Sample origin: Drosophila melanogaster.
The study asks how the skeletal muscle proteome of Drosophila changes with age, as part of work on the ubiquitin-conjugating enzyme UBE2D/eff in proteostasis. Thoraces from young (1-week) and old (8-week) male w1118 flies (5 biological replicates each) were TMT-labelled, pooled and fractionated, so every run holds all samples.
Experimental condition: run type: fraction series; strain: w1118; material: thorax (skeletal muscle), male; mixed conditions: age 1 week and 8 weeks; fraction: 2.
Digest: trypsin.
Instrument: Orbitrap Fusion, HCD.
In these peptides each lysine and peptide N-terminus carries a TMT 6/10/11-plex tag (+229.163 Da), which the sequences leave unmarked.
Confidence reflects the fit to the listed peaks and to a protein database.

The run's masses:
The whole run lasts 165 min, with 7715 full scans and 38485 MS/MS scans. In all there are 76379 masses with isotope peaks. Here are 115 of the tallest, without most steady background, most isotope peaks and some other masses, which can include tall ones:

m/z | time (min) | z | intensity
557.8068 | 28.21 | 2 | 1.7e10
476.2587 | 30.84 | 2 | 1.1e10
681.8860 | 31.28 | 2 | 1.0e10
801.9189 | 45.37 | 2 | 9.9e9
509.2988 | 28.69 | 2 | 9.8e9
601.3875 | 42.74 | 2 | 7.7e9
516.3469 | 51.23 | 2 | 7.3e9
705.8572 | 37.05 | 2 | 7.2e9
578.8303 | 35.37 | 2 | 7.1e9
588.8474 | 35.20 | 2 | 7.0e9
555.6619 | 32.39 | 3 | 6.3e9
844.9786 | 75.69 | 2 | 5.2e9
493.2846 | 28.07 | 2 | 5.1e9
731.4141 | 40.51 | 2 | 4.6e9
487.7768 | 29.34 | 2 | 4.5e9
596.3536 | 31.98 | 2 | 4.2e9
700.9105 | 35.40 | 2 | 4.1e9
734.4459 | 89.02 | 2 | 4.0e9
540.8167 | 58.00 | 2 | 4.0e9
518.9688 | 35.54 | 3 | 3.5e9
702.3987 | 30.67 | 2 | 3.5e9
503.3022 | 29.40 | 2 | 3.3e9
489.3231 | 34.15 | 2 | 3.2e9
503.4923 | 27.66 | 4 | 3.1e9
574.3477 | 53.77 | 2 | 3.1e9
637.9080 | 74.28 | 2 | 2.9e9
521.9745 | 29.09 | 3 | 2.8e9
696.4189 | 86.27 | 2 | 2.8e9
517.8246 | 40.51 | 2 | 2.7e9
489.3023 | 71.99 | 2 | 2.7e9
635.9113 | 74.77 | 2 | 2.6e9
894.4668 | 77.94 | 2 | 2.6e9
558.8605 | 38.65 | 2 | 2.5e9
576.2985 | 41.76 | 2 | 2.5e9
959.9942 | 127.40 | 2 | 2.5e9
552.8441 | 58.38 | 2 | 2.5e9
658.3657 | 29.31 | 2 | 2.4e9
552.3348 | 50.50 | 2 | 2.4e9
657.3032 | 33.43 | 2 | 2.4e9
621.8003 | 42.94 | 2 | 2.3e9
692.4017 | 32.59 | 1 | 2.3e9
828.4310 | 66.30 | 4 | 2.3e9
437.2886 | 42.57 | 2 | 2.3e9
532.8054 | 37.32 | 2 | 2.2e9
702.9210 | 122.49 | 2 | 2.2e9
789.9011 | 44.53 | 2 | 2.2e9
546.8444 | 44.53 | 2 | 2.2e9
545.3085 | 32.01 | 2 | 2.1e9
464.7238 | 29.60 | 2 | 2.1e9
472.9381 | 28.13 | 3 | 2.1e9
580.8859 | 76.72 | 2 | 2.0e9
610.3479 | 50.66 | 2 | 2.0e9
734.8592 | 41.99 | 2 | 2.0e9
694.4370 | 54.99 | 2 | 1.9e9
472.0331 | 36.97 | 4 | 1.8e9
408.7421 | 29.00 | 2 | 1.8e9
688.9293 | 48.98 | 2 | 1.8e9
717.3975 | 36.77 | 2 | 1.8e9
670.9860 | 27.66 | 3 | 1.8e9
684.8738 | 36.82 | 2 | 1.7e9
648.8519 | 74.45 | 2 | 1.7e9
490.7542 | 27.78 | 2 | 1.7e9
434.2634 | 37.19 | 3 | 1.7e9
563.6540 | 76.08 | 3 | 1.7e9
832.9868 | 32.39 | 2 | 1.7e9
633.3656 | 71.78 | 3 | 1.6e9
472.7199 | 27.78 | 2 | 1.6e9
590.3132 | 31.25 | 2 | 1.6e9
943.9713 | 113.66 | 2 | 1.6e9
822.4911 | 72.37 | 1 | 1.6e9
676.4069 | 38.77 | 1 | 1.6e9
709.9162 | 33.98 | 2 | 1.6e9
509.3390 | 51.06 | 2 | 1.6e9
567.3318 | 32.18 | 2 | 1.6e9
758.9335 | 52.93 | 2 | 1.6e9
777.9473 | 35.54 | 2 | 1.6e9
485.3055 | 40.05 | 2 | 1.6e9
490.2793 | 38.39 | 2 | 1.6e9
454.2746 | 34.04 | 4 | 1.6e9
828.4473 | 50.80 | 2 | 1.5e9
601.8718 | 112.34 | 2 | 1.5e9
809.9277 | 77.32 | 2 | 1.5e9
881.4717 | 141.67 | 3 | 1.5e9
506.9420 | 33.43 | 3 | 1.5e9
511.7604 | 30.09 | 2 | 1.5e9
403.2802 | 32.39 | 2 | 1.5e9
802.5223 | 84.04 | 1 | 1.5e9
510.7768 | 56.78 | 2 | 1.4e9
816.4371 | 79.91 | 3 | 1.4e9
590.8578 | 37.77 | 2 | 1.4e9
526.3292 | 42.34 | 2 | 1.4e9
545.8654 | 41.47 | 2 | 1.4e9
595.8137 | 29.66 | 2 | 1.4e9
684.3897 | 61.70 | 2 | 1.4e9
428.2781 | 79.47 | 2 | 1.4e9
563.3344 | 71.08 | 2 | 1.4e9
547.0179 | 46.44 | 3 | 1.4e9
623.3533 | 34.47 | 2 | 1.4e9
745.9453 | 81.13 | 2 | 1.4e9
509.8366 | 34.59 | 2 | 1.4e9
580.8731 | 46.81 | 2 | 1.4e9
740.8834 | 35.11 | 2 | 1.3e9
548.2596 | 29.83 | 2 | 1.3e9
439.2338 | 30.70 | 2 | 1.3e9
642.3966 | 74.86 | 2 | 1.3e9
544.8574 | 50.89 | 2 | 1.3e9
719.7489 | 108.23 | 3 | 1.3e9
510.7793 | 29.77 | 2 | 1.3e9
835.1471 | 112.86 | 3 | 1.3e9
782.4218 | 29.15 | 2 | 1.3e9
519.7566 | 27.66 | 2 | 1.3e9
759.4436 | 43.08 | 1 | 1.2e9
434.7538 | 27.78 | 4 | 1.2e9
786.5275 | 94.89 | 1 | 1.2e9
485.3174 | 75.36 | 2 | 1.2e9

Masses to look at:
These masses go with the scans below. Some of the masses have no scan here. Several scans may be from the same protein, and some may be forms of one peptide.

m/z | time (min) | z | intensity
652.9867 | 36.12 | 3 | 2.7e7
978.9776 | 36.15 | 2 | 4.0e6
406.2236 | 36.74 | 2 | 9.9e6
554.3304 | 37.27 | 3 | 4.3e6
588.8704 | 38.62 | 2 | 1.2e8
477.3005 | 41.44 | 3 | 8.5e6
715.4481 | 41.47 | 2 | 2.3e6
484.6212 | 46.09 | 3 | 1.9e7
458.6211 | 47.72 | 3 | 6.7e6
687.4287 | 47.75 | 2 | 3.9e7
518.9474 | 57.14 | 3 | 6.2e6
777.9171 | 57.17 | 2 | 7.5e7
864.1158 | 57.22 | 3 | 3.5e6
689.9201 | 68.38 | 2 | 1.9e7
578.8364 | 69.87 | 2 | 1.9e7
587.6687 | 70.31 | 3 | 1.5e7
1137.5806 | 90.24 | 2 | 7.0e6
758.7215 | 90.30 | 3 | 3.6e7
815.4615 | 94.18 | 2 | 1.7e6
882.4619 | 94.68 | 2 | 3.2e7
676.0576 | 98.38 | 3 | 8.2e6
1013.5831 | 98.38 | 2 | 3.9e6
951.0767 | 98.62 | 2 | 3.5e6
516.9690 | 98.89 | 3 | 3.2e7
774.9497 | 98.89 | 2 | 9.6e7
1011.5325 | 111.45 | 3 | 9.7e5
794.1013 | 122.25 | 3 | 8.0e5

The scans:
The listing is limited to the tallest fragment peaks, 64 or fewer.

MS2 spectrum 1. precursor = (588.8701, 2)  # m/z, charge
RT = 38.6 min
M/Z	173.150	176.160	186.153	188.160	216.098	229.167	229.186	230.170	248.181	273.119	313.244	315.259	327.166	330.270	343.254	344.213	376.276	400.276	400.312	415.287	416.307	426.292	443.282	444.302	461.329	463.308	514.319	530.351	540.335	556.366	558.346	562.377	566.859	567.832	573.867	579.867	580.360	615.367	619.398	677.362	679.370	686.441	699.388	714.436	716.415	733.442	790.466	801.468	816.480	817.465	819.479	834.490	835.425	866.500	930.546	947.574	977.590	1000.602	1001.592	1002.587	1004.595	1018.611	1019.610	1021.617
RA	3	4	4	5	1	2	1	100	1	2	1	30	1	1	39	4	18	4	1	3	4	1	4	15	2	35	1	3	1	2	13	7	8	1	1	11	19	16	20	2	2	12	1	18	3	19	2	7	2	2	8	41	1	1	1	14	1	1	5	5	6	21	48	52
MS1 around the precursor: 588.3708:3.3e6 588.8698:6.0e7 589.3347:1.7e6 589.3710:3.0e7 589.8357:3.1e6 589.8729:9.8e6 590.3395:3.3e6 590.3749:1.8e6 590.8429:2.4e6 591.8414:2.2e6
Top hit: LTNGVSK, probability 99%
Annotated peaks:
376.276  y1
463.308  y2
562.377  y3
619.398  y4
733.442  y5
834.490  y6
343.254  b1
444.302  b2
558.346  b3
615.367  b4
714.436  b5
801.468  b6
716.415  y5-NH3
816.480  y6-H2O
817.465  y6-NH3
426.292  b2-H2O
540.335  b3-H2O
315.259  a1
416.307  a2
530.351  a3
686.441  a5
579.867  prec-H2O²⁺
580.360  prec-NH3²⁺
216.098  internal-TN
273.119  internal-TNG
230.170  tag ion

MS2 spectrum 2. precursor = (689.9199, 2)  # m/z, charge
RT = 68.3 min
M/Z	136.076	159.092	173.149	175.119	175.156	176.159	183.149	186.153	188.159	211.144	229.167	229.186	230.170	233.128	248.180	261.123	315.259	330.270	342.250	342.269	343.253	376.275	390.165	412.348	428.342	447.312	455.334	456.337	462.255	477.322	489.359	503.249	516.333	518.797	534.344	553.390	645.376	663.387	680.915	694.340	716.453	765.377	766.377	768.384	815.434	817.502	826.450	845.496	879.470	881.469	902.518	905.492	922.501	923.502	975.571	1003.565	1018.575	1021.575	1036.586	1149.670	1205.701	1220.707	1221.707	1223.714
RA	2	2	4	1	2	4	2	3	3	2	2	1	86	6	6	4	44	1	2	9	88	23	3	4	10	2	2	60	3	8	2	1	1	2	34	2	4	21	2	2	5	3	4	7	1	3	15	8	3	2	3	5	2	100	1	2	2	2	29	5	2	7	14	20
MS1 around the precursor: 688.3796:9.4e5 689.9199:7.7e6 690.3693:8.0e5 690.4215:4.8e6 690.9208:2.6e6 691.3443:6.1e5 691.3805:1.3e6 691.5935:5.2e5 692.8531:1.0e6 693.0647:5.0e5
Top hit: ILPYEGTK, probability 99%
Annotated peaks:
376.275  y1
477.322  y2
534.344  y3
663.387  y4
826.450  y5
923.502  y6
462.255  y6²⁺
1036.586  y7
518.797  y7²⁺
343.253  b1
456.337  b2
553.390  b3
716.453  b4
845.496  b5
902.518  b6
1003.565  b7
516.333  y3-H2O
645.376  y4-H2O
905.492  y6-H2O
1018.575  y7-H2O
315.259  a1
428.342  a2
817.502  a5
975.571  a7
680.915  prec-H2O²⁺
183.149  internal-LP-CO
211.144  internal-LP
233.128  internal-PY-CO
261.123  internal-PY
390.165  internal-PYE
503.249  internal-LPYE
136.076  imm(Y)
230.170  tag ion

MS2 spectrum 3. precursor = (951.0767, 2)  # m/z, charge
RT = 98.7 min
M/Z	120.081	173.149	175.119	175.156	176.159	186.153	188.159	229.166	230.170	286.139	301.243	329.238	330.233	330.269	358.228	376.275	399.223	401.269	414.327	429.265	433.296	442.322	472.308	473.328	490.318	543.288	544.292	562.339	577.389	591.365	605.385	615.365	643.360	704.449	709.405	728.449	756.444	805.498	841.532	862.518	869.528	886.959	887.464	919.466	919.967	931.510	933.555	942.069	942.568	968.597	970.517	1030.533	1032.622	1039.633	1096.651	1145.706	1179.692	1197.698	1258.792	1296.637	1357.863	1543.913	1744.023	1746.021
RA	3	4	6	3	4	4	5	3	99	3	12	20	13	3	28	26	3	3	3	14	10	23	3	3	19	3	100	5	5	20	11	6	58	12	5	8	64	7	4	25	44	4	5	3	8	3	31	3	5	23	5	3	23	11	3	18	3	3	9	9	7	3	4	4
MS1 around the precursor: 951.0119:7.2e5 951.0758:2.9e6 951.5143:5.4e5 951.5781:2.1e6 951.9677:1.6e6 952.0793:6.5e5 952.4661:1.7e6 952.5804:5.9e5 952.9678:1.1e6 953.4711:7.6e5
Top hit: QADVIIVAGTLTNK, probability 80%; QADVLIVAGTLTNK, probability 20%
I/L variants: identical fragment masses.
Annotated peaks under the best match:
376.275  y1
490.318  y2
591.365  y3
704.449  y4
805.498  y5
862.518  y6
933.555  y7
1032.622  y8
1145.706  y9
1258.792  y10
1357.863  y11
1543.913  y13
358.228  b1
429.265  b2
544.292  b3
643.360  b4
756.444  b5
869.528  b6
968.597  b7
1039.633  b8
1096.651  b9
1197.698  b10
472.308  y2-H2O
1179.692  b10-H2O
330.233  a1
401.269  a2
615.365  a4
728.449  a5
841.532  a6
942.069  prec-H2O²⁺
942.568  prec-NH3²⁺
286.139  internal-ADV
399.223  internal-ADVI
230.170  tag ion

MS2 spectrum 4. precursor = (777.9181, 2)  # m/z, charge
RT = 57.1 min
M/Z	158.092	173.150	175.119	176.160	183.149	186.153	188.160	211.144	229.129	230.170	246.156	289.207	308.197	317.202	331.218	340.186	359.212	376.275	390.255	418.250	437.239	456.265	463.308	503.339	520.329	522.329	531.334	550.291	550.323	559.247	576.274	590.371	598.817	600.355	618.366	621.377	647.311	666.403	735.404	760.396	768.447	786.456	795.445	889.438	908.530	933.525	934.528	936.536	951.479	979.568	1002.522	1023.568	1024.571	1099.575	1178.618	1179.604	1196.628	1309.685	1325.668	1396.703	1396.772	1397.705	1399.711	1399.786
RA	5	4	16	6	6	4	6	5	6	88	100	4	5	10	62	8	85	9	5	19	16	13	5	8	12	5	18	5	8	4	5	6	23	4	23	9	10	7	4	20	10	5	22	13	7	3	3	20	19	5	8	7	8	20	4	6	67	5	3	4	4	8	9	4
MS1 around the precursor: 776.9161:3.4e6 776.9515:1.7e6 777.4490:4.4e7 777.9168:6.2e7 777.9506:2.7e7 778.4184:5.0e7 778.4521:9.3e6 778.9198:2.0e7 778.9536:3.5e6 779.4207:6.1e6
Top hit: EPPLELANTDAR, probability 99%
Annotated peaks:
175.119  y1
246.156  y2
576.274  y5
647.311  y6
760.396  y7
889.438  y8
1002.522  y9
1099.575  y10
550.291  y10²⁺
1196.628  y11
598.817  y11²⁺
359.212  b1
456.265  b2
666.403  b4
795.445  b5
908.530  b6
979.568  b7
1309.685  b10
158.092  y1-NH3
229.129  y2-NH3
559.247  y5-NH3
1178.618  y11-H2O
1179.604  y11-NH3
331.218  a1
183.149  internal-PL-CO
211.144  internal-PL
308.197  internal-PPL
340.186  internal-PLE
437.239  internal-PPLE
550.323  internal-PPLEL
230.170  tag ion
Apparently also in the isolation window: STLSPAFTGSK [z=2] - y1 376.275, b2 418.250, y2 463.308, y3 520.329, b3 531.334, b4 618.366, y4 621.377, y5 768.447, b6 786.456, b7 933.525, y7 936.536, y8 1023.568

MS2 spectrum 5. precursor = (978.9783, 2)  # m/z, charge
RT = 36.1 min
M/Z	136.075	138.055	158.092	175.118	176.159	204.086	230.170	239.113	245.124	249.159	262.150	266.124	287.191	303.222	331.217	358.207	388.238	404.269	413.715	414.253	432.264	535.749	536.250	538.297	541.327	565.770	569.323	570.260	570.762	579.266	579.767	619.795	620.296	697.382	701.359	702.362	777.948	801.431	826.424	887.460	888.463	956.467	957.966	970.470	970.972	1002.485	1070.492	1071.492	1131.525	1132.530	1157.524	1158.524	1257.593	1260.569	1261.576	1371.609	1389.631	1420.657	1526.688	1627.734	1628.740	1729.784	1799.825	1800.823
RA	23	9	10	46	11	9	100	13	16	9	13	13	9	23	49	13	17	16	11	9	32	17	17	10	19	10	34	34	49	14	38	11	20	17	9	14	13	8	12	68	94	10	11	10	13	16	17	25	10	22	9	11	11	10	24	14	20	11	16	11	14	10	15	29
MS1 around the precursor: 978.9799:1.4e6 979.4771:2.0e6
Top hit: TTHQEEDSVYYLSR, probability 99%
Annotated peaks:
175.118  y1
262.150  y2
538.297  y4
701.359  y5
887.460  y7
1002.485  y8
1131.525  y9
1260.569  y10
331.217  b1
432.264  b2
569.323  b3
697.382  b4
826.424  b5
1070.492  b7
535.749  b7²⁺
1157.524  b8
579.266  b8²⁺
158.092  y1-NH3
245.124  y2-NH3
358.207  y3-NH3
1371.609  y11-NH3
414.253  b2-H2O
570.260  b8-H2O²⁺
619.795  b9-H2O²⁺
303.222  a1
404.269  a2
541.327  a3
970.470  prec-NH3²⁺
239.113  internal-TH
266.124  internal-HQ
136.075  imm(Y)
230.170  tag ion
536.250  b7²⁺ iso1
970.972  prec-NH3²⁺ iso1
1158.524  b8 iso1

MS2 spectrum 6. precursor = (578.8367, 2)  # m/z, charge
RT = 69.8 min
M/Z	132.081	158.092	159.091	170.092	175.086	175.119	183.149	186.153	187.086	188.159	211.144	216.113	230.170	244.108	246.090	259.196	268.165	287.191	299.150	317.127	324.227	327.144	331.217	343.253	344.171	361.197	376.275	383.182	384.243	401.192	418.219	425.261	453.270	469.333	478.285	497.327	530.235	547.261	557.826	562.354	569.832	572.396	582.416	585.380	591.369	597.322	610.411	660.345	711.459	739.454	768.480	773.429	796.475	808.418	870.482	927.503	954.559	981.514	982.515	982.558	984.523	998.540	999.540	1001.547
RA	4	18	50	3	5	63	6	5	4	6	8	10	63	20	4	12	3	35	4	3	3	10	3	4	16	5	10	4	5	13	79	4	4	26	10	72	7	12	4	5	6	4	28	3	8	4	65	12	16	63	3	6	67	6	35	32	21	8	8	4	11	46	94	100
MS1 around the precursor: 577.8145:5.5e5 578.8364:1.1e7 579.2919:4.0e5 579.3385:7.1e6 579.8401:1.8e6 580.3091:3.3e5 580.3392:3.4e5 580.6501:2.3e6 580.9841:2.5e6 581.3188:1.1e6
Top hit: GPLIEGWR, probability 99%
Annotated peaks:
175.119  y1
361.197  y2
418.219  y3
547.261  y4
660.345  y5
773.429  y6
870.482  y7
287.191  b1
384.243  b2
497.327  b3
610.411  b4
739.454  b5
796.475  b6
982.558  b7
158.092  y1-NH3
344.171  y2-NH3
401.192  y3-NH3
530.235  y4-NH3
259.196  a1
469.333  a3
582.416  a4
711.459  a5
768.480  a6
954.559  a7
569.832  prec-H2O²⁺
183.149  internal-PL-CO
211.144  internal-PL
216.113  internal-GW-CO
244.108  internal-GW
324.227  internal-PLI
453.270  internal-PLIE
159.091  imm(W)
230.170  tag ion

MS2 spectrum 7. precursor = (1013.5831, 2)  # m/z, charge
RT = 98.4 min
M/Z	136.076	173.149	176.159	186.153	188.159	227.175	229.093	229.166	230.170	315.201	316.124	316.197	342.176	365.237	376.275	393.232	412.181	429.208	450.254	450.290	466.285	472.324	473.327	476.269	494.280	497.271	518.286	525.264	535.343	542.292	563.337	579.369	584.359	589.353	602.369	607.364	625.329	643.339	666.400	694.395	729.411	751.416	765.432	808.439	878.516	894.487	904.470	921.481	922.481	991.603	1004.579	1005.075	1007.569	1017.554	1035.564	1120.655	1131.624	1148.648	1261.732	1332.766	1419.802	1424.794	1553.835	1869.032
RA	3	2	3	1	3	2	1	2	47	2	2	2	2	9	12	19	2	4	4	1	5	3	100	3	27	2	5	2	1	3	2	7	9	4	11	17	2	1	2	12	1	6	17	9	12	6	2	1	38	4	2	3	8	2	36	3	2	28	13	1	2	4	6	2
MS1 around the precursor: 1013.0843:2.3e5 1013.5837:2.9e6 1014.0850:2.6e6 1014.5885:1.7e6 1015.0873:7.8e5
Top hit: YTISGGNLIIYEPK, probability 99%
Annotated peaks:
376.275  y1
473.327  y2
602.369  y3
765.432  y4
878.516  y5
991.603  y6
1332.766  y10
1419.802  y11
393.232  b1
494.280  b2
607.364  b3
694.395  b4
751.416  b5
808.439  b6
922.481  b7
1035.564  b8
1148.648  b9
1261.732  b10
1424.794  b11
1553.835  b12
584.359  y3-H2O
476.269  b2-H2O
589.353  b3-H2O
904.470  b7-H2O
1017.554  b8-H2O
1131.624  b9-NH3
365.237  a1
466.285  a2
579.369  a3
666.400  a4
894.487  a7
1007.569  a8
1120.655  a9
1004.579  prec-H2O²⁺
1005.075  prec-NH3²⁺
227.175  internal-LI
229.093  internal-GGN
316.124  internal-SGGN
342.176  internal-GGNL
136.076  imm(Y)
230.170  tag ion

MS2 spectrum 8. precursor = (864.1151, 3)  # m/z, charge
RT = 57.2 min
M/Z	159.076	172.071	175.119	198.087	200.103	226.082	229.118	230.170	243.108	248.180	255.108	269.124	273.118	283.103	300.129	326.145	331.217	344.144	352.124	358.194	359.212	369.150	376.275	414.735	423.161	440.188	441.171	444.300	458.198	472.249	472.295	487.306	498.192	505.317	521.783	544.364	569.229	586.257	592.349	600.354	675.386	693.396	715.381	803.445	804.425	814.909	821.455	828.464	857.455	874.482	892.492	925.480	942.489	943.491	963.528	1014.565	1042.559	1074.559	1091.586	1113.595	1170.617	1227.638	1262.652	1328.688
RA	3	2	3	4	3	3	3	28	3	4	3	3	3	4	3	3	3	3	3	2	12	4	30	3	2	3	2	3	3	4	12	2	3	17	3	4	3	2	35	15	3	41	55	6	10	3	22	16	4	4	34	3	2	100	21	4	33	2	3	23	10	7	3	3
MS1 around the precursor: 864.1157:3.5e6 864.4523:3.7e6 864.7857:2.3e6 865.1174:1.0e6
Top hit: ELQDIDVAGGTGNQAAQTSEK, probability 99%
Annotated peaks:
376.275  y1
505.317  y2
592.349  y3
693.396  y4
821.455  y5
892.492  y6
963.528  y7
1091.586  y8
1262.652  y10
359.212  b1
472.295  b2
600.354  b3
715.381  b4
828.464  b5
943.491  b6
1042.559  b7
1113.595  b8
1170.617  b9
1227.638  b10
1328.688  b11
487.306  y2-H2O
675.386  y4-H2O
803.445  y5-H2O
804.425  y5-NH3
874.482  y6-H2O
1074.559  y8-NH3
925.480  b6-H2O
331.217  a1
444.300  a2
1014.565  a7
159.076  internal-GT
172.071  internal-GN
200.103  internal-QA
229.118  internal-DI
243.108  internal-NQ
255.108  internal-TGN-H2O
273.118  internal-TGN
300.129  internal-GNQ
344.144  internal-DID
230.170  tag ion

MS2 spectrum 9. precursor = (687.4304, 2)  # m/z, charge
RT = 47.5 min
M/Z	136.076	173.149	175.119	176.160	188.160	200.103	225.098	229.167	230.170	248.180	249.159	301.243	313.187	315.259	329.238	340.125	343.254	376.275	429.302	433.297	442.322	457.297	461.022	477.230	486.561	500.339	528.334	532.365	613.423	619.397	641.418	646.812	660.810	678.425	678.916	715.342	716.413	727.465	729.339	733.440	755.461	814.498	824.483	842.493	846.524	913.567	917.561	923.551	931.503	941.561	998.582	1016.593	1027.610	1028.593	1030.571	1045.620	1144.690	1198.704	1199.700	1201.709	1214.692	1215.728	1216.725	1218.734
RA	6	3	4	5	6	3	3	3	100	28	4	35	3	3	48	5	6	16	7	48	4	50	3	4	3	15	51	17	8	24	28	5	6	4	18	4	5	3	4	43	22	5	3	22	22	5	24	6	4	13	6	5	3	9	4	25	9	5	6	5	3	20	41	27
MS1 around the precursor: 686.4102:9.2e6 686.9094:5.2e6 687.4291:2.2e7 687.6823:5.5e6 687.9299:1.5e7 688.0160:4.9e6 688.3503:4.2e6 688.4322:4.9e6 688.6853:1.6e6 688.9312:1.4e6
Top hit: VQAINSVGK, probability 99%
Annotated peaks:
376.275  y1
433.297  y2
532.365  y3
619.397  y4
733.440  y5
846.524  y6
917.561  y7
1045.620  y8
329.238  b1
457.297  b2
528.334  b3
641.418  b4
755.461  b5
842.493  b6
941.561  b7
998.582  b8
716.413  y5-NH3
1027.610  y8-H2O
1028.593  y8-NH3
824.483  b6-H2O
923.551  b7-H2O
301.243  a1
429.302  a2
500.339  a3
613.423  a4
727.465  a5
814.498  a6
913.567  a7
678.425  prec-H2O²⁺
678.916  prec-NH3²⁺
200.103  internal-QA
313.187  internal-QAI
230.170  tag ion

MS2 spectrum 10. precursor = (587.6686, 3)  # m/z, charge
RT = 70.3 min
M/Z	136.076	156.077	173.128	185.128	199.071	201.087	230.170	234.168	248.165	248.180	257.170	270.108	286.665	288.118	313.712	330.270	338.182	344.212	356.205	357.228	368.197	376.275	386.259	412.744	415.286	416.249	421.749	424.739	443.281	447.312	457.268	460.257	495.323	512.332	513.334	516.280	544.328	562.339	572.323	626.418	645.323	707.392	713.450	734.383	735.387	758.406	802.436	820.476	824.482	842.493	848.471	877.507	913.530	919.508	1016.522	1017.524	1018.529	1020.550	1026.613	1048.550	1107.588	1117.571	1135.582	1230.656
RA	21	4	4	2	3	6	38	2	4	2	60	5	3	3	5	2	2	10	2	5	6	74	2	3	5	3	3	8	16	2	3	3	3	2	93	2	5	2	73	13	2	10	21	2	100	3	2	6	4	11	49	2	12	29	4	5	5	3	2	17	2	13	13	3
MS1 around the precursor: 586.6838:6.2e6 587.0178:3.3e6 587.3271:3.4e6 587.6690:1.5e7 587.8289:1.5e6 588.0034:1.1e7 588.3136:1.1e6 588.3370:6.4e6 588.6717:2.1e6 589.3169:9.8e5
Top hit: NVEYLAESIHK, probability 99%
Annotated peaks:
376.275  y1
513.334  y2
257.170  y2²⁺
626.418  y3
313.712  y3²⁺
713.450  y4
357.228  y4²⁺
842.493  y5
421.749  y5²⁺
913.530  y6
457.268  y6²⁺
1026.613  y7
344.212  b1
443.281  b2
572.323  b3
735.387  b4
848.471  b5
919.508  b6
1048.550  b7
1135.582  b8
495.323  y2-H2O
824.482  y5-H2O
412.744  y5-H2O²⁺
1117.571  b8-H2O
1230.656  b9-H2O
415.286  a2
544.328  a3
707.392  a4
820.476  a5
1020.550  a7
1107.588  a8
185.128  internal-LA
201.087  internal-AE
270.108  internal-AES-H2O
288.118  internal-AES
338.182  internal-SIH
136.076  imm(Y)
230.170  tag ion

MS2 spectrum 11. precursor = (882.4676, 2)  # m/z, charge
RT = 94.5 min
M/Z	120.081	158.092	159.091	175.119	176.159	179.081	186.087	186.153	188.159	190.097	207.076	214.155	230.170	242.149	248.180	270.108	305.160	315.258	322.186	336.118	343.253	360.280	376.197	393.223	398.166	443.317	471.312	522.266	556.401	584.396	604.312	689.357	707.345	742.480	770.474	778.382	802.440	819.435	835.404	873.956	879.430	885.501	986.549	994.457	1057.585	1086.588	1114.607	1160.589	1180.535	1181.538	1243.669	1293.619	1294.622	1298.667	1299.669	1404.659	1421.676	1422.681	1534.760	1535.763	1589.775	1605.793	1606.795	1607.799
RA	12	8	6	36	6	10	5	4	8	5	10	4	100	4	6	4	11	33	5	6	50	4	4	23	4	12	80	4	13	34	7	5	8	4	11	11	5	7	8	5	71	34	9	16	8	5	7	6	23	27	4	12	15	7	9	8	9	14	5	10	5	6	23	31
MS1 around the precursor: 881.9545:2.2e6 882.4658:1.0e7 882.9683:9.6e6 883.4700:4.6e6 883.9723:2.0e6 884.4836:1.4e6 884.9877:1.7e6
Top hit: LQIWDTAGQEAFR, probability 99%
Annotated peaks:
175.119  y1
322.186  y2
393.223  y3
522.266  y4
707.345  y6
778.382  y7
879.430  y8
994.457  y9
1180.535  y10
1293.619  y11
1421.676  y12
343.253  b1
471.312  b2
584.396  b3
770.474  b4
885.501  b5
986.549  b6
1057.585  b7
1114.607  b8
158.092  y1-NH3
305.160  y2-NH3
376.197  y3-NH3
1404.659  y12-NH3
315.258  a1
443.317  a2
556.401  a3
742.480  a4
873.956  prec-NH3²⁺
186.087  internal-GQ
214.155  internal-QI-CO
242.149  internal-QI
120.081  imm(F)
159.091  imm(W)
230.170  tag ion
1181.538  y10 iso1
1294.622  y11 iso1
1422.681  y12 iso1

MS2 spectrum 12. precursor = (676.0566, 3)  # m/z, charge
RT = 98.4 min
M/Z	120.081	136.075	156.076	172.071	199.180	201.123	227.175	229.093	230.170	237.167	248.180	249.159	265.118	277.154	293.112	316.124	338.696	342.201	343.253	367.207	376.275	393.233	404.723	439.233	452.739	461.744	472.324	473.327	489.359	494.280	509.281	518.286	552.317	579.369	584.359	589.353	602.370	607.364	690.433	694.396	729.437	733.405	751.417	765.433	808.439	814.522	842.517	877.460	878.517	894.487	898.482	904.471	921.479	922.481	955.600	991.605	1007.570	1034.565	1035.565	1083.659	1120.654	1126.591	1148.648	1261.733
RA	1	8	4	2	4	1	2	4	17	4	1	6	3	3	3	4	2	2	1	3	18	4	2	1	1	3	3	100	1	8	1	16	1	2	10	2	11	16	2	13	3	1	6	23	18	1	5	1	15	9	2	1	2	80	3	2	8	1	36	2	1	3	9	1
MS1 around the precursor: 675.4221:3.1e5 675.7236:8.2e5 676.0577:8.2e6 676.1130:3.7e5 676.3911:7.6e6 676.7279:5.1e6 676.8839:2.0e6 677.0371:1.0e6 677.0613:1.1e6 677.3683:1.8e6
Same neutral mass as scan 7, in a different charge state and at about the same time. Recurring here: that scan's b9, b10, y1, y2, y3, y4, y5 and y6.
Top hit: YTISGGNLIIYEPK, probability 99%
Annotated peaks:
376.275  y1
473.327  y2
237.167  y2²⁺
602.370  y3
765.433  y4
878.517  y5
991.605  y6
393.233  b1
494.280  b2
607.364  b3
694.396  b4
751.417  b5
808.439  b6
922.481  b7
1035.565  b8
1148.648  b9
1261.733  b10
584.359  y3-H2O
589.353  b3-H2O
733.405  b5-H2O
904.471  b7-H2O
579.369  a3
894.487  a7
1007.570  a8
1120.654  a9
172.071  internal-GN
199.180  internal-LI-CO
201.123  internal-IS
227.175  internal-LI
229.093  internal-GGN
249.159  internal-IY-CO
265.118  internal-YE-CO
277.154  internal-IY
293.112  internal-YE
316.124  internal-SGGN
136.075  imm(Y)
230.170  tag ion

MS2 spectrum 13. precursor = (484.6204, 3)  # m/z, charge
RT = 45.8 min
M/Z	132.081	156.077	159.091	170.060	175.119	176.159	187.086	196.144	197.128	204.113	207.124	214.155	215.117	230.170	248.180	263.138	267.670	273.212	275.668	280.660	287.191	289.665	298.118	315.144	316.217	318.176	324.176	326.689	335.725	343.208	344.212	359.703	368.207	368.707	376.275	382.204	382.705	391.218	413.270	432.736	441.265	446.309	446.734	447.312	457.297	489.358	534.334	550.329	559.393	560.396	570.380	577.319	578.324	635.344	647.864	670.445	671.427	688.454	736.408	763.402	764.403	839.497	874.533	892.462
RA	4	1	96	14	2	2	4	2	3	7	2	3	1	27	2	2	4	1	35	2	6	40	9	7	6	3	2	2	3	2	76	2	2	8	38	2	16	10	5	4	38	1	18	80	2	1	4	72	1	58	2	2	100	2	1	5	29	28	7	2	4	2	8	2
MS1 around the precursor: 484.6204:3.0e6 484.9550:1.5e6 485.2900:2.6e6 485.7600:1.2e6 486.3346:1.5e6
Top hit: GGPHWQIAK, probability 99%
Annotated peaks:
376.275  y1
447.312  y2
560.396  y3
688.454  y4
874.533  y5
287.191  b1
344.212  b2
441.265  b3
578.324  b4
289.665  b4²⁺
764.403  b5
382.705  b5²⁺
892.462  b6
446.734  b6²⁺
670.445  y4-H2O
671.427  y4-NH3
280.660  b4-H2O²⁺
316.217  a2
413.270  a3
550.329  a4
736.408  a5
315.144  internal-WQ
159.091  imm(W)
230.170  tag ion

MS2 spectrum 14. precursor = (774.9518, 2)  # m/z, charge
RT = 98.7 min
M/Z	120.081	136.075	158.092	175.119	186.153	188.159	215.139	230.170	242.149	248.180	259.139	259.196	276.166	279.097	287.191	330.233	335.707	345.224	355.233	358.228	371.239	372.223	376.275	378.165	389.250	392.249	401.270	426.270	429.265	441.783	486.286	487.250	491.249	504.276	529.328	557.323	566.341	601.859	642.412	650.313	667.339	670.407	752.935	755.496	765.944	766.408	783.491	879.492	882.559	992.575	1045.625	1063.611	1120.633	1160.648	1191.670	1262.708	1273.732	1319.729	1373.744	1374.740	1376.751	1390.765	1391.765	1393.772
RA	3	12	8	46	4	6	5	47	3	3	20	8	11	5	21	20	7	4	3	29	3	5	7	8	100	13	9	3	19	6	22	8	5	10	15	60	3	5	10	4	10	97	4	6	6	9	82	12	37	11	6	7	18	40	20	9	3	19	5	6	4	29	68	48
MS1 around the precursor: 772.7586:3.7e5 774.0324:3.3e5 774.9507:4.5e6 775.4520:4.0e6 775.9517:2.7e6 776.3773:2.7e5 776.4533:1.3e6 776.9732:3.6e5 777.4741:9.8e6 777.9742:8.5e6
Top hit: GAAGALLVYDITR, probability 99%
Annotated peaks:
175.119  y1
276.166  y2
389.250  y3
504.276  y4
667.339  y5
766.408  y6
879.492  y7
992.575  y8
1063.611  y9
1120.633  y10
1191.670  y11
1262.708  y12
287.191  b1
358.228  b2
429.265  b3
486.286  b4
557.323  b5
670.407  b6
783.491  b7
882.559  b8
1045.625  b9
1160.648  b10
1273.732  b11
158.092  y1-NH3
259.139  y2-NH3
371.239  y3-H2O
372.223  y3-NH3
487.250  y4-NH3
650.313  y5-NH3
259.196  a1
330.233  a2
401.270  a3
529.328  a5
642.412  a6
755.496  a7
765.944  prec-H2O²⁺
215.139  internal-IT
242.149  internal-GAL
279.097  internal-YD
355.233  internal-GALL
378.165  internal-VYD
491.249  internal-LVYD
136.075  imm(Y)
230.170  tag ion

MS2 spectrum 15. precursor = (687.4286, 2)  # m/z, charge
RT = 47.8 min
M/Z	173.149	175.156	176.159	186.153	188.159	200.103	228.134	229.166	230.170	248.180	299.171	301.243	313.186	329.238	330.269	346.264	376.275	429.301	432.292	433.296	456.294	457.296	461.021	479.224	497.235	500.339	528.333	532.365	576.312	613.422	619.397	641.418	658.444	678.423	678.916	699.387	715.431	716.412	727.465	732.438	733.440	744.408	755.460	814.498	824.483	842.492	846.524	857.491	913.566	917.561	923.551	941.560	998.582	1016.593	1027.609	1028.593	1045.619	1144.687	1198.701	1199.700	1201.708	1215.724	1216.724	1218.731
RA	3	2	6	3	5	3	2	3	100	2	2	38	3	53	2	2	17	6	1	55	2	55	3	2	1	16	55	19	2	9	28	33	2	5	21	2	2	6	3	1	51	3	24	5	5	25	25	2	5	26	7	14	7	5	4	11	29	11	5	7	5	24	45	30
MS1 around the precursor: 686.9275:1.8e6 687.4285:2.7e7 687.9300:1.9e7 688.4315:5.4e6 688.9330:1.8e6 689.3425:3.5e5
The same precursor as scan 9 and at about the same time. Shared peaks include that scan's y1, y2, y3, y4, y5, y6, y7 and y8.
Top hit: VQAINSVGK, probability 99%
Annotated peaks:
376.275  y1
433.296  y2
532.365  y3
619.397  y4
733.440  y5
846.524  y6
917.561  y7
1045.619  y8
329.238  b1
457.296  b2
528.333  b3
641.418  b4
755.460  b5
842.492  b6
941.560  b7
998.582  b8
715.431  y5-H2O
716.412  y5-NH3
1027.609  y8-H2O
1028.593  y8-NH3
824.483  b6-H2O
923.551  b7-H2O
301.243  a1
429.301  a2
500.339  a3
613.422  a4
727.465  a5
814.498  a6
913.566  a7
678.423  prec-H2O²⁺
678.916  prec-NH3²⁺
200.103  internal-QA
228.134  internal-IN
299.171  internal-AIN
313.186  internal-QAI
230.170  tag ion

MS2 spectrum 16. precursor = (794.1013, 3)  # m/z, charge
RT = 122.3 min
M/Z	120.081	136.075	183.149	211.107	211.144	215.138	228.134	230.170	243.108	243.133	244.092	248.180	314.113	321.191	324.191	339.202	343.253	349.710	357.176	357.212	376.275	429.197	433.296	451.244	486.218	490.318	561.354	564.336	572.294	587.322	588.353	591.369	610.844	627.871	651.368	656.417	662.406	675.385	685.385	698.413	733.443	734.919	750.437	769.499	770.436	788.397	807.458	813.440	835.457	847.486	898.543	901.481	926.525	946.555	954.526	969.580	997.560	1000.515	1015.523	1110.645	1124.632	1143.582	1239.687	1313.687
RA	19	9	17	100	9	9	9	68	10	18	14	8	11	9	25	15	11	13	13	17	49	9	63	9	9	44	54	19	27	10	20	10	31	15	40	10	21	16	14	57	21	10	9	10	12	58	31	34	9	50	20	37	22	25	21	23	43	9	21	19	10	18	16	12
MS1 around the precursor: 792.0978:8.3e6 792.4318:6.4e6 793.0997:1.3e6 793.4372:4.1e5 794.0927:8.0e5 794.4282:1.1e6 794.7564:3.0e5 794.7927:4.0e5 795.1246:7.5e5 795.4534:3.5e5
Top hit: IEDSNINQLGIFGVSMGK, probability 99%
Annotated peaks:
376.275  y1
433.296  y2
564.336  y3
651.368  y4
750.437  y5
807.458  y6
954.526  y7
1124.632  y9
343.253  b1
587.322  b3
788.397  b5
901.481  b6
1015.523  b7
1143.582  b8
1313.687  b10
610.844  y10-NH3²⁺
120.081  imm(F)
230.170  tag ion

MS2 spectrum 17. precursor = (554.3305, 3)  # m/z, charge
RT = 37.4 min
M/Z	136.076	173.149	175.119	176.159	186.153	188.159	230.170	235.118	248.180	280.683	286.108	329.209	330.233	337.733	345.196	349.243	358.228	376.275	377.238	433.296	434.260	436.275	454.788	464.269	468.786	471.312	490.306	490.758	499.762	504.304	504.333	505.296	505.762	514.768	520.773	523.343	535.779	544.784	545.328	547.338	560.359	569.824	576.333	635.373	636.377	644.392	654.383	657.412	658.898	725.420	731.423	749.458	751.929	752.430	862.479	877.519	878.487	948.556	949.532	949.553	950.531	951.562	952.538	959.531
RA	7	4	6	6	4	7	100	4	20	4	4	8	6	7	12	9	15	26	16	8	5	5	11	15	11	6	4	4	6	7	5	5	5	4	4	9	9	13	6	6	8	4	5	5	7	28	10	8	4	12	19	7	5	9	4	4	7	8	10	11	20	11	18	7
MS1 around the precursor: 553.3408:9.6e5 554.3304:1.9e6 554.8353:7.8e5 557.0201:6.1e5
Top hit: DKPHAMFK, probability 99%
Annotated peaks:
376.275  y1
523.343  y2
654.383  y3
725.420  y4
862.479  y5
959.531  y6
658.898  y7²⁺
345.196  b1
468.786  b4²⁺
504.304  b5²⁺
569.824  b6²⁺
636.377  y3-H2O
230.170  tag ion

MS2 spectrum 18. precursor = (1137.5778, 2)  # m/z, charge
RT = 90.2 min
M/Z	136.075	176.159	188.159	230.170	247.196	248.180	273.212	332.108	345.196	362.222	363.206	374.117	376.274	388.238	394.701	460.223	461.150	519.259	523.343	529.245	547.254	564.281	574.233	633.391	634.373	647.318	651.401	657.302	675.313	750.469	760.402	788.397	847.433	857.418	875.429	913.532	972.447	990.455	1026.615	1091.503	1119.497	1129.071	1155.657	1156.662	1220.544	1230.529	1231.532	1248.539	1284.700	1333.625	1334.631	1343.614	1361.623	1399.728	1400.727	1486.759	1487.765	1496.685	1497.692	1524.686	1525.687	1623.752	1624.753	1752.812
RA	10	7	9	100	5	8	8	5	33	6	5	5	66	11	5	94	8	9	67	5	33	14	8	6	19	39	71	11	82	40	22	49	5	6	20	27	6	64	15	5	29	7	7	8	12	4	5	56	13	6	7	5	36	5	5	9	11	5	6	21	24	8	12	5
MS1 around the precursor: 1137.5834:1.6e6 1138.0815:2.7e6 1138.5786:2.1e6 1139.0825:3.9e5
Top hit: DDSQLSDEELYVQFK, probability 99%
Annotated peaks:
376.274  y1
523.343  y2
651.401  y3
750.469  y4
913.532  y5
1026.615  y6
1155.657  y7
1284.700  y8
1399.728  y9
1486.759  y10
345.196  b1
460.223  b2
547.254  b3
675.313  b4
788.397  b5
875.429  b6
990.455  b7
1119.497  b8
1248.539  b9
1361.623  b10
1524.686  b11
1623.752  b12
633.391  y3-H2O
634.373  y3-NH3
529.245  b3-H2O
657.302  b4-H2O
857.418  b6-H2O
972.447  b7-H2O
1230.529  b9-H2O
1343.614  b10-H2O
519.259  a3
647.318  a4
760.402  a5
847.433  a6
1091.503  a8
1220.544  a9
1333.625  a10
1496.685  a11
1129.071  prec-NH3²⁺
332.108  internal-SDE
374.117  internal-DEE
461.150  internal-SDEE
136.075  imm(Y)
230.170  tag ion
1156.662  y7 iso1
1231.532  b9-H2O iso1
1334.631  a10 iso1
1400.727  y9 iso1
1487.765  y10 iso1
1497.692  a11 iso1
1525.687  b11 iso1
1624.753  b12 iso1

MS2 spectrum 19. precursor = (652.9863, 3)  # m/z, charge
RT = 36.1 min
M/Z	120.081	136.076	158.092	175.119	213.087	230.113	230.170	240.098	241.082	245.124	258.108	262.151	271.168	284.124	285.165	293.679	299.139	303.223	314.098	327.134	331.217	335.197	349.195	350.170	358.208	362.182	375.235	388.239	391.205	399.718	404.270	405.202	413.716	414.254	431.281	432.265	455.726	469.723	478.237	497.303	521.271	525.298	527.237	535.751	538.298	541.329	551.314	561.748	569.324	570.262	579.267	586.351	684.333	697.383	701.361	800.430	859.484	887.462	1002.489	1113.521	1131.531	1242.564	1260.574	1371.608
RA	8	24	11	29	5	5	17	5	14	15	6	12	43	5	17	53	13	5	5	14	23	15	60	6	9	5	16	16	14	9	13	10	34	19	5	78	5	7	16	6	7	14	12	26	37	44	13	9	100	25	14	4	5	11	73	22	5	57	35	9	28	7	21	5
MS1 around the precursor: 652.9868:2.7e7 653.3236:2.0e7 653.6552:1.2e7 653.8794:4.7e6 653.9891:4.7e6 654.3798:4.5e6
Same neutral mass as scan 5, in a different charge state and at about the same time. Shared peaks include scan 5's y1, y2, y4, y5, y7, y8, y9 and y10.
Top hit: TTHQEEDSVYYLSR, probability 99%
Annotated peaks:
175.119  y1
262.151  y2
375.235  y3
538.298  y4
701.361  y5
800.430  y6
887.462  y7
1002.489  y8
1131.531  y9
1260.574  y10
331.217  b1
432.265  b2
569.324  b3
285.165  b3²⁺
697.383  b4
349.195  b4²⁺
413.716  b5²⁺
478.237  b6²⁺
535.751  b7²⁺
579.267  b8²⁺
158.092  y1-NH3
245.124  y2-NH3
358.208  y3-NH3
521.271  y4-NH3
684.333  y5-NH3
1113.521  y9-H2O
1242.564  y10-H2O
1371.608  y11-NH3
414.254  b2-H2O
551.314  b3-H2O
405.202  b5-NH3²⁺
469.723  b6-NH3²⁺
527.237  b7-NH3²⁺
570.262  b8-H2O²⁺
303.223  a1
404.270  a2
541.329  a3
230.113  internal-QE-CO
240.098  internal-QE-H2O
258.108  internal-QE
299.139  internal-YY-CO
327.134  internal-YY
350.170  internal-SVY
136.076  imm(Y)
230.170  tag ion

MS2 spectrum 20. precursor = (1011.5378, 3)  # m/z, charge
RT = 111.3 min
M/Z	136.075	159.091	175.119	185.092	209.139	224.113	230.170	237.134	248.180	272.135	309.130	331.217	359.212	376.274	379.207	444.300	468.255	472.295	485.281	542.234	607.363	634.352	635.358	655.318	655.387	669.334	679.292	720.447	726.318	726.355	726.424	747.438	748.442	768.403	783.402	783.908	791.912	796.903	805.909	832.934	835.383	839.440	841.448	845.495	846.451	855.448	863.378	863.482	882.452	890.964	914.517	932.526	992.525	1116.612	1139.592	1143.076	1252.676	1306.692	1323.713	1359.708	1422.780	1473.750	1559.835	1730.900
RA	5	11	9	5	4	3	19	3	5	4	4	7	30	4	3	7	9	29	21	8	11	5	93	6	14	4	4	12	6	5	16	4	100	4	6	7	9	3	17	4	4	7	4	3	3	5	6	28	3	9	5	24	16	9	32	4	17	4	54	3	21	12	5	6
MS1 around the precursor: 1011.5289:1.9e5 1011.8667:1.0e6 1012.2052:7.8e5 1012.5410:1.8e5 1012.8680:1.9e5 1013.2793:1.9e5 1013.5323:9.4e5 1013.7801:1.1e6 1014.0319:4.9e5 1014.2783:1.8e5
Top hit: EIYIPSPSWGNHVAIFEHAGLPVNR, probability 99%
Annotated peaks:
175.119  y1
485.281  y4
655.387  y6
726.424  y7
863.482  y8
992.525  y9
1139.592  y10
1252.676  y11
1323.713  y12
1422.780  y13
1559.835  y14
1730.900  y16
1143.076  y21²⁺
359.212  b1
472.295  b2
635.358  b3
748.442  b4
845.495  b5
932.526  b6
1116.612  b8
1359.708  b10
1473.750  b11
805.909  b12²⁺
855.448  b13²⁺
890.964  b14²⁺
272.135  y2-NH3
468.255  y4-NH3
846.451  y8-NH3
1306.692  y12-NH3
914.517  b6-H2O
796.903  b12-H2O²⁺
882.452  b14-NH3²⁺
331.217  a1
444.300  a2
607.363  a3
720.447  a4
185.092  internal-PS
209.139  internal-HV-CO
237.134  internal-HV
309.130  internal-GNH
379.207  internal-HAGL
542.234  internal-PSWGN
679.292  internal-PSWGNH
136.075  imm(Y)
159.091  imm(W)
230.170  tag ion

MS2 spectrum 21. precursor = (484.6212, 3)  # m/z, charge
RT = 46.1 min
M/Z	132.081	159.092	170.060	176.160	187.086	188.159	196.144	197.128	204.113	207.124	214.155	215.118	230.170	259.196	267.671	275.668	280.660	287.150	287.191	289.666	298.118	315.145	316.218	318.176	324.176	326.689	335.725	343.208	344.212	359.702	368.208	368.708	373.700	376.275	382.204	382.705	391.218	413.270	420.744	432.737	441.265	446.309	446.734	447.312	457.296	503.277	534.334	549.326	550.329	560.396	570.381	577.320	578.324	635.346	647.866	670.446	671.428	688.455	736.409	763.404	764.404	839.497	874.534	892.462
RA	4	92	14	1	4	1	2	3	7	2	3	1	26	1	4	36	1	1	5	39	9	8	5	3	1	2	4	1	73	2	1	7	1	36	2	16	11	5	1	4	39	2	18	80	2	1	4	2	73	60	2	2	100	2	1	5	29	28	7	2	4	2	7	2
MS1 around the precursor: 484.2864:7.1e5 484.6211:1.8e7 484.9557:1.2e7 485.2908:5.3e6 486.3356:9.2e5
The same precursor as scan 13 and at about the same time. Shared peaks include scan 13's b5²⁺, b6, b6²⁺, y1, y2, y3, y4 and y5.
Top hit: GGPHWQIAK, probability 99%
Annotated peaks:
376.275  y1
447.312  y2
560.396  y3
688.455  y4
874.534  y5
287.191  b1
344.212  b2
441.265  b3
578.324  b4
289.666  b4²⁺
764.404  b5
382.705  b5²⁺
892.462  b6
446.734  b6²⁺
503.277  b7²⁺
670.446  y4-H2O
671.428  y4-NH3
280.660  b4-H2O²⁺
373.700  b5-H2O²⁺
259.196  a1
316.218  a2
413.270  a3
550.329  a4
736.409  a5
287.150  internal-WQ-CO
315.145  internal-WQ
159.092  imm(W)
230.170  tag ion

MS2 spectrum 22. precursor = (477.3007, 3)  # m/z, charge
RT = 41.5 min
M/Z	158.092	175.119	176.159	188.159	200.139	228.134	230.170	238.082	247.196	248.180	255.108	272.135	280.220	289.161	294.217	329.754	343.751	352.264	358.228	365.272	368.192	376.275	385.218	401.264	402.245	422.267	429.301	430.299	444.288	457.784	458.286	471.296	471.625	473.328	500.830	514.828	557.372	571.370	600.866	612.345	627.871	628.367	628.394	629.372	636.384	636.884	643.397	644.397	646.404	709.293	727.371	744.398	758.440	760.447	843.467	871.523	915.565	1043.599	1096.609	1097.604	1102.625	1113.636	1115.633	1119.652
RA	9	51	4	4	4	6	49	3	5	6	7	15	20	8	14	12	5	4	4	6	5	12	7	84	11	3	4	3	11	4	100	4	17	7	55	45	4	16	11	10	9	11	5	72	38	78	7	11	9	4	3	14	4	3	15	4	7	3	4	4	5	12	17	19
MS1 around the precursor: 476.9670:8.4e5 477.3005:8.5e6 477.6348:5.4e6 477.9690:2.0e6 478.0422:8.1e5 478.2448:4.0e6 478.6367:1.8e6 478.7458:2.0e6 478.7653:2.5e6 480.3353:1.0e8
Top hit: KVDNILNR, probability 99%
Annotated peaks:
175.119  y1
289.161  y2
402.245  y3
629.372  y5
744.398  y6
843.467  y7
294.217  b1²⁺
343.751  b2²⁺
401.264  b3²⁺
915.565  b4
458.286  b4²⁺
514.828  b5²⁺
571.370  b6²⁺
628.394  b7²⁺
158.092  y1-NH3
272.135  y2-NH3
385.218  y3-NH3
612.345  y5-NH3
727.371  y6-NH3
471.296  prec-H2O³⁺
471.625  prec-NH3³⁺
200.139  internal-NI-CO
228.134  internal-NI
230.170  tag ion

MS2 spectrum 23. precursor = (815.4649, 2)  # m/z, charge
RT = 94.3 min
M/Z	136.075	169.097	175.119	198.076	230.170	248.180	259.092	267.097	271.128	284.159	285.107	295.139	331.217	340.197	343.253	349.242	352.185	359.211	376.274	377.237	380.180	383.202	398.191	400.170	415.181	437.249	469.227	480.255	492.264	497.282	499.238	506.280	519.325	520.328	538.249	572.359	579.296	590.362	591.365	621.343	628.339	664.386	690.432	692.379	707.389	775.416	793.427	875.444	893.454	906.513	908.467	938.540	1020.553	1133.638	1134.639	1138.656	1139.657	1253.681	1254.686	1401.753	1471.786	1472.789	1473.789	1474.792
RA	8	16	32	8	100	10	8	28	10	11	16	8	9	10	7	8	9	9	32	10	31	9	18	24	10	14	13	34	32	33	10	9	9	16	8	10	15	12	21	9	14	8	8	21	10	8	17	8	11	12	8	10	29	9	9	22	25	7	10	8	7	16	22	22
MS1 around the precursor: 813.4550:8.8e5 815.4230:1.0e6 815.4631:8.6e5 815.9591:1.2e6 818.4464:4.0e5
Top hit: FDSITLNLPPQR, probability 90%
Annotated peaks:
175.119  y1
497.282  y4
938.540  y8
1138.656  y10
1253.681  y11
377.237  b1
492.264  b2
579.296  b3
692.379  b4
793.427  b5
906.513  b6
1020.553  b7
1133.638  b8
383.202  y3-NH3
480.255  y4-NH3
775.416  b5-H2O
349.242  a1
664.386  a4
230.170  tag ion
1134.639  b8 iso1
1139.657  y10 iso1
1254.686  y11 iso1

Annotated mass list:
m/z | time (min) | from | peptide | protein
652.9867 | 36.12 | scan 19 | TTHQEEDSVYYLSR | Cont
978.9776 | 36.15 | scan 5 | TTHQEEDSVYYLSR | Cont
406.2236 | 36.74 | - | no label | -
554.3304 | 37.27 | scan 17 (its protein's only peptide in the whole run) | DKPHAMFK | FI02090p (Q9VPY9) (rests on one peptide)
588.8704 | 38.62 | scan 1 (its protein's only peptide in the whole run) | LTNGVSK | eEF1delta (rests on one peptide)
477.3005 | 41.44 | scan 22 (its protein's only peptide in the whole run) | KVDNILNR | Non1 (rests on one peptide)
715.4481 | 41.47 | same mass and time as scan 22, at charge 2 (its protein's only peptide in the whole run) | KVDNILNR | Non1 (rests on one peptide)
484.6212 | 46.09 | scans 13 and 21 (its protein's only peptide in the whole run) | GGPHWQIAK | NdufAF1 (rests on one peptide)
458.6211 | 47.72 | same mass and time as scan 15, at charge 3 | VQAINSVGK | Cont
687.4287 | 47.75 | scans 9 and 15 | VQAINSVGK | Cont
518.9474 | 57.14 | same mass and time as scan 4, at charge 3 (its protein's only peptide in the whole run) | EPPLELANTDAR | Arpc2 (rests on one peptide)
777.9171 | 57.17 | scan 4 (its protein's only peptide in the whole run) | EPPLELANTDAR | Arpc2 (rests on one peptide)
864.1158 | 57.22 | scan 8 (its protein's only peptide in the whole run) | ELQDIDVAGGTGNQAAQTSEK | Uncharacterized protein, isoform G (A0A0B4LHR8) (rests on one peptide)
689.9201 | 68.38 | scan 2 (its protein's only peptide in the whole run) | ILPYEGTK | PGS1 (rests on one peptide)
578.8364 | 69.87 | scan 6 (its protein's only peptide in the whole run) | GPLIEGWR | rdgBbeta (rests on one peptide)
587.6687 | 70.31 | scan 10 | NVEYLAESIHK | Got2-RA
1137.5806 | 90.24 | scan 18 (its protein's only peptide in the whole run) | DDSQLSDEELYVQFK | Mtch (rests on one peptide)
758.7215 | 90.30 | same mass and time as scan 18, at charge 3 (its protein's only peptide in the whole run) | DDSQLSDEELYVQFK | Mtch (rests on one peptide)
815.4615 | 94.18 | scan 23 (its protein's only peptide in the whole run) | FDSITLNLPPQR | Usp30 (rests on one peptide)
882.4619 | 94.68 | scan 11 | LQIWDTAGQEAFR | Rab2
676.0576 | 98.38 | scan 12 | YTISGGNLIIYEPK | Cont
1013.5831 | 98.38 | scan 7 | YTISGGNLIIYEPK | Cont
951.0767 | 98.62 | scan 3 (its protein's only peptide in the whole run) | QADVIIVAGTLTNK (I or L uncertain) | ND-20 (rests on one peptide)
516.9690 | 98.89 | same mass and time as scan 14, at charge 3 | GAAGALLVYDITR | Rab2
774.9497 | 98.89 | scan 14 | GAAGALLVYDITR | Rab2
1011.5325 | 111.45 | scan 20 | EIYIPSPSWGNHVAIFEHAGLPVNR | Got2-RA
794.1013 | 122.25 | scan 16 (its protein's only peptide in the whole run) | IEDSNINQLGIFGVSMGK | SD04373p (Q8MRG2) (rests on one peptide)

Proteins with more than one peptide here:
- Scans 5, 7, 9, 12, 15 and 19: 3 peptides of Contactin (Cont, Q9VN14). These scans cover residues 423-436, 1129-1137 and 1198-1211 of its 1390 residues.
- Scans 10 and 20: 2 peptides of Aspartate aminotransferase (Got2-RA, H5V866). These scans cover residues 156-180 and 419-429 of its 432 residues.
- Scans 11 and 14: 2 peptides of Ras-related protein Rab-2 (Rab2, O18333). These scans cover residues 57-69 and 78-90 of its 213 residues.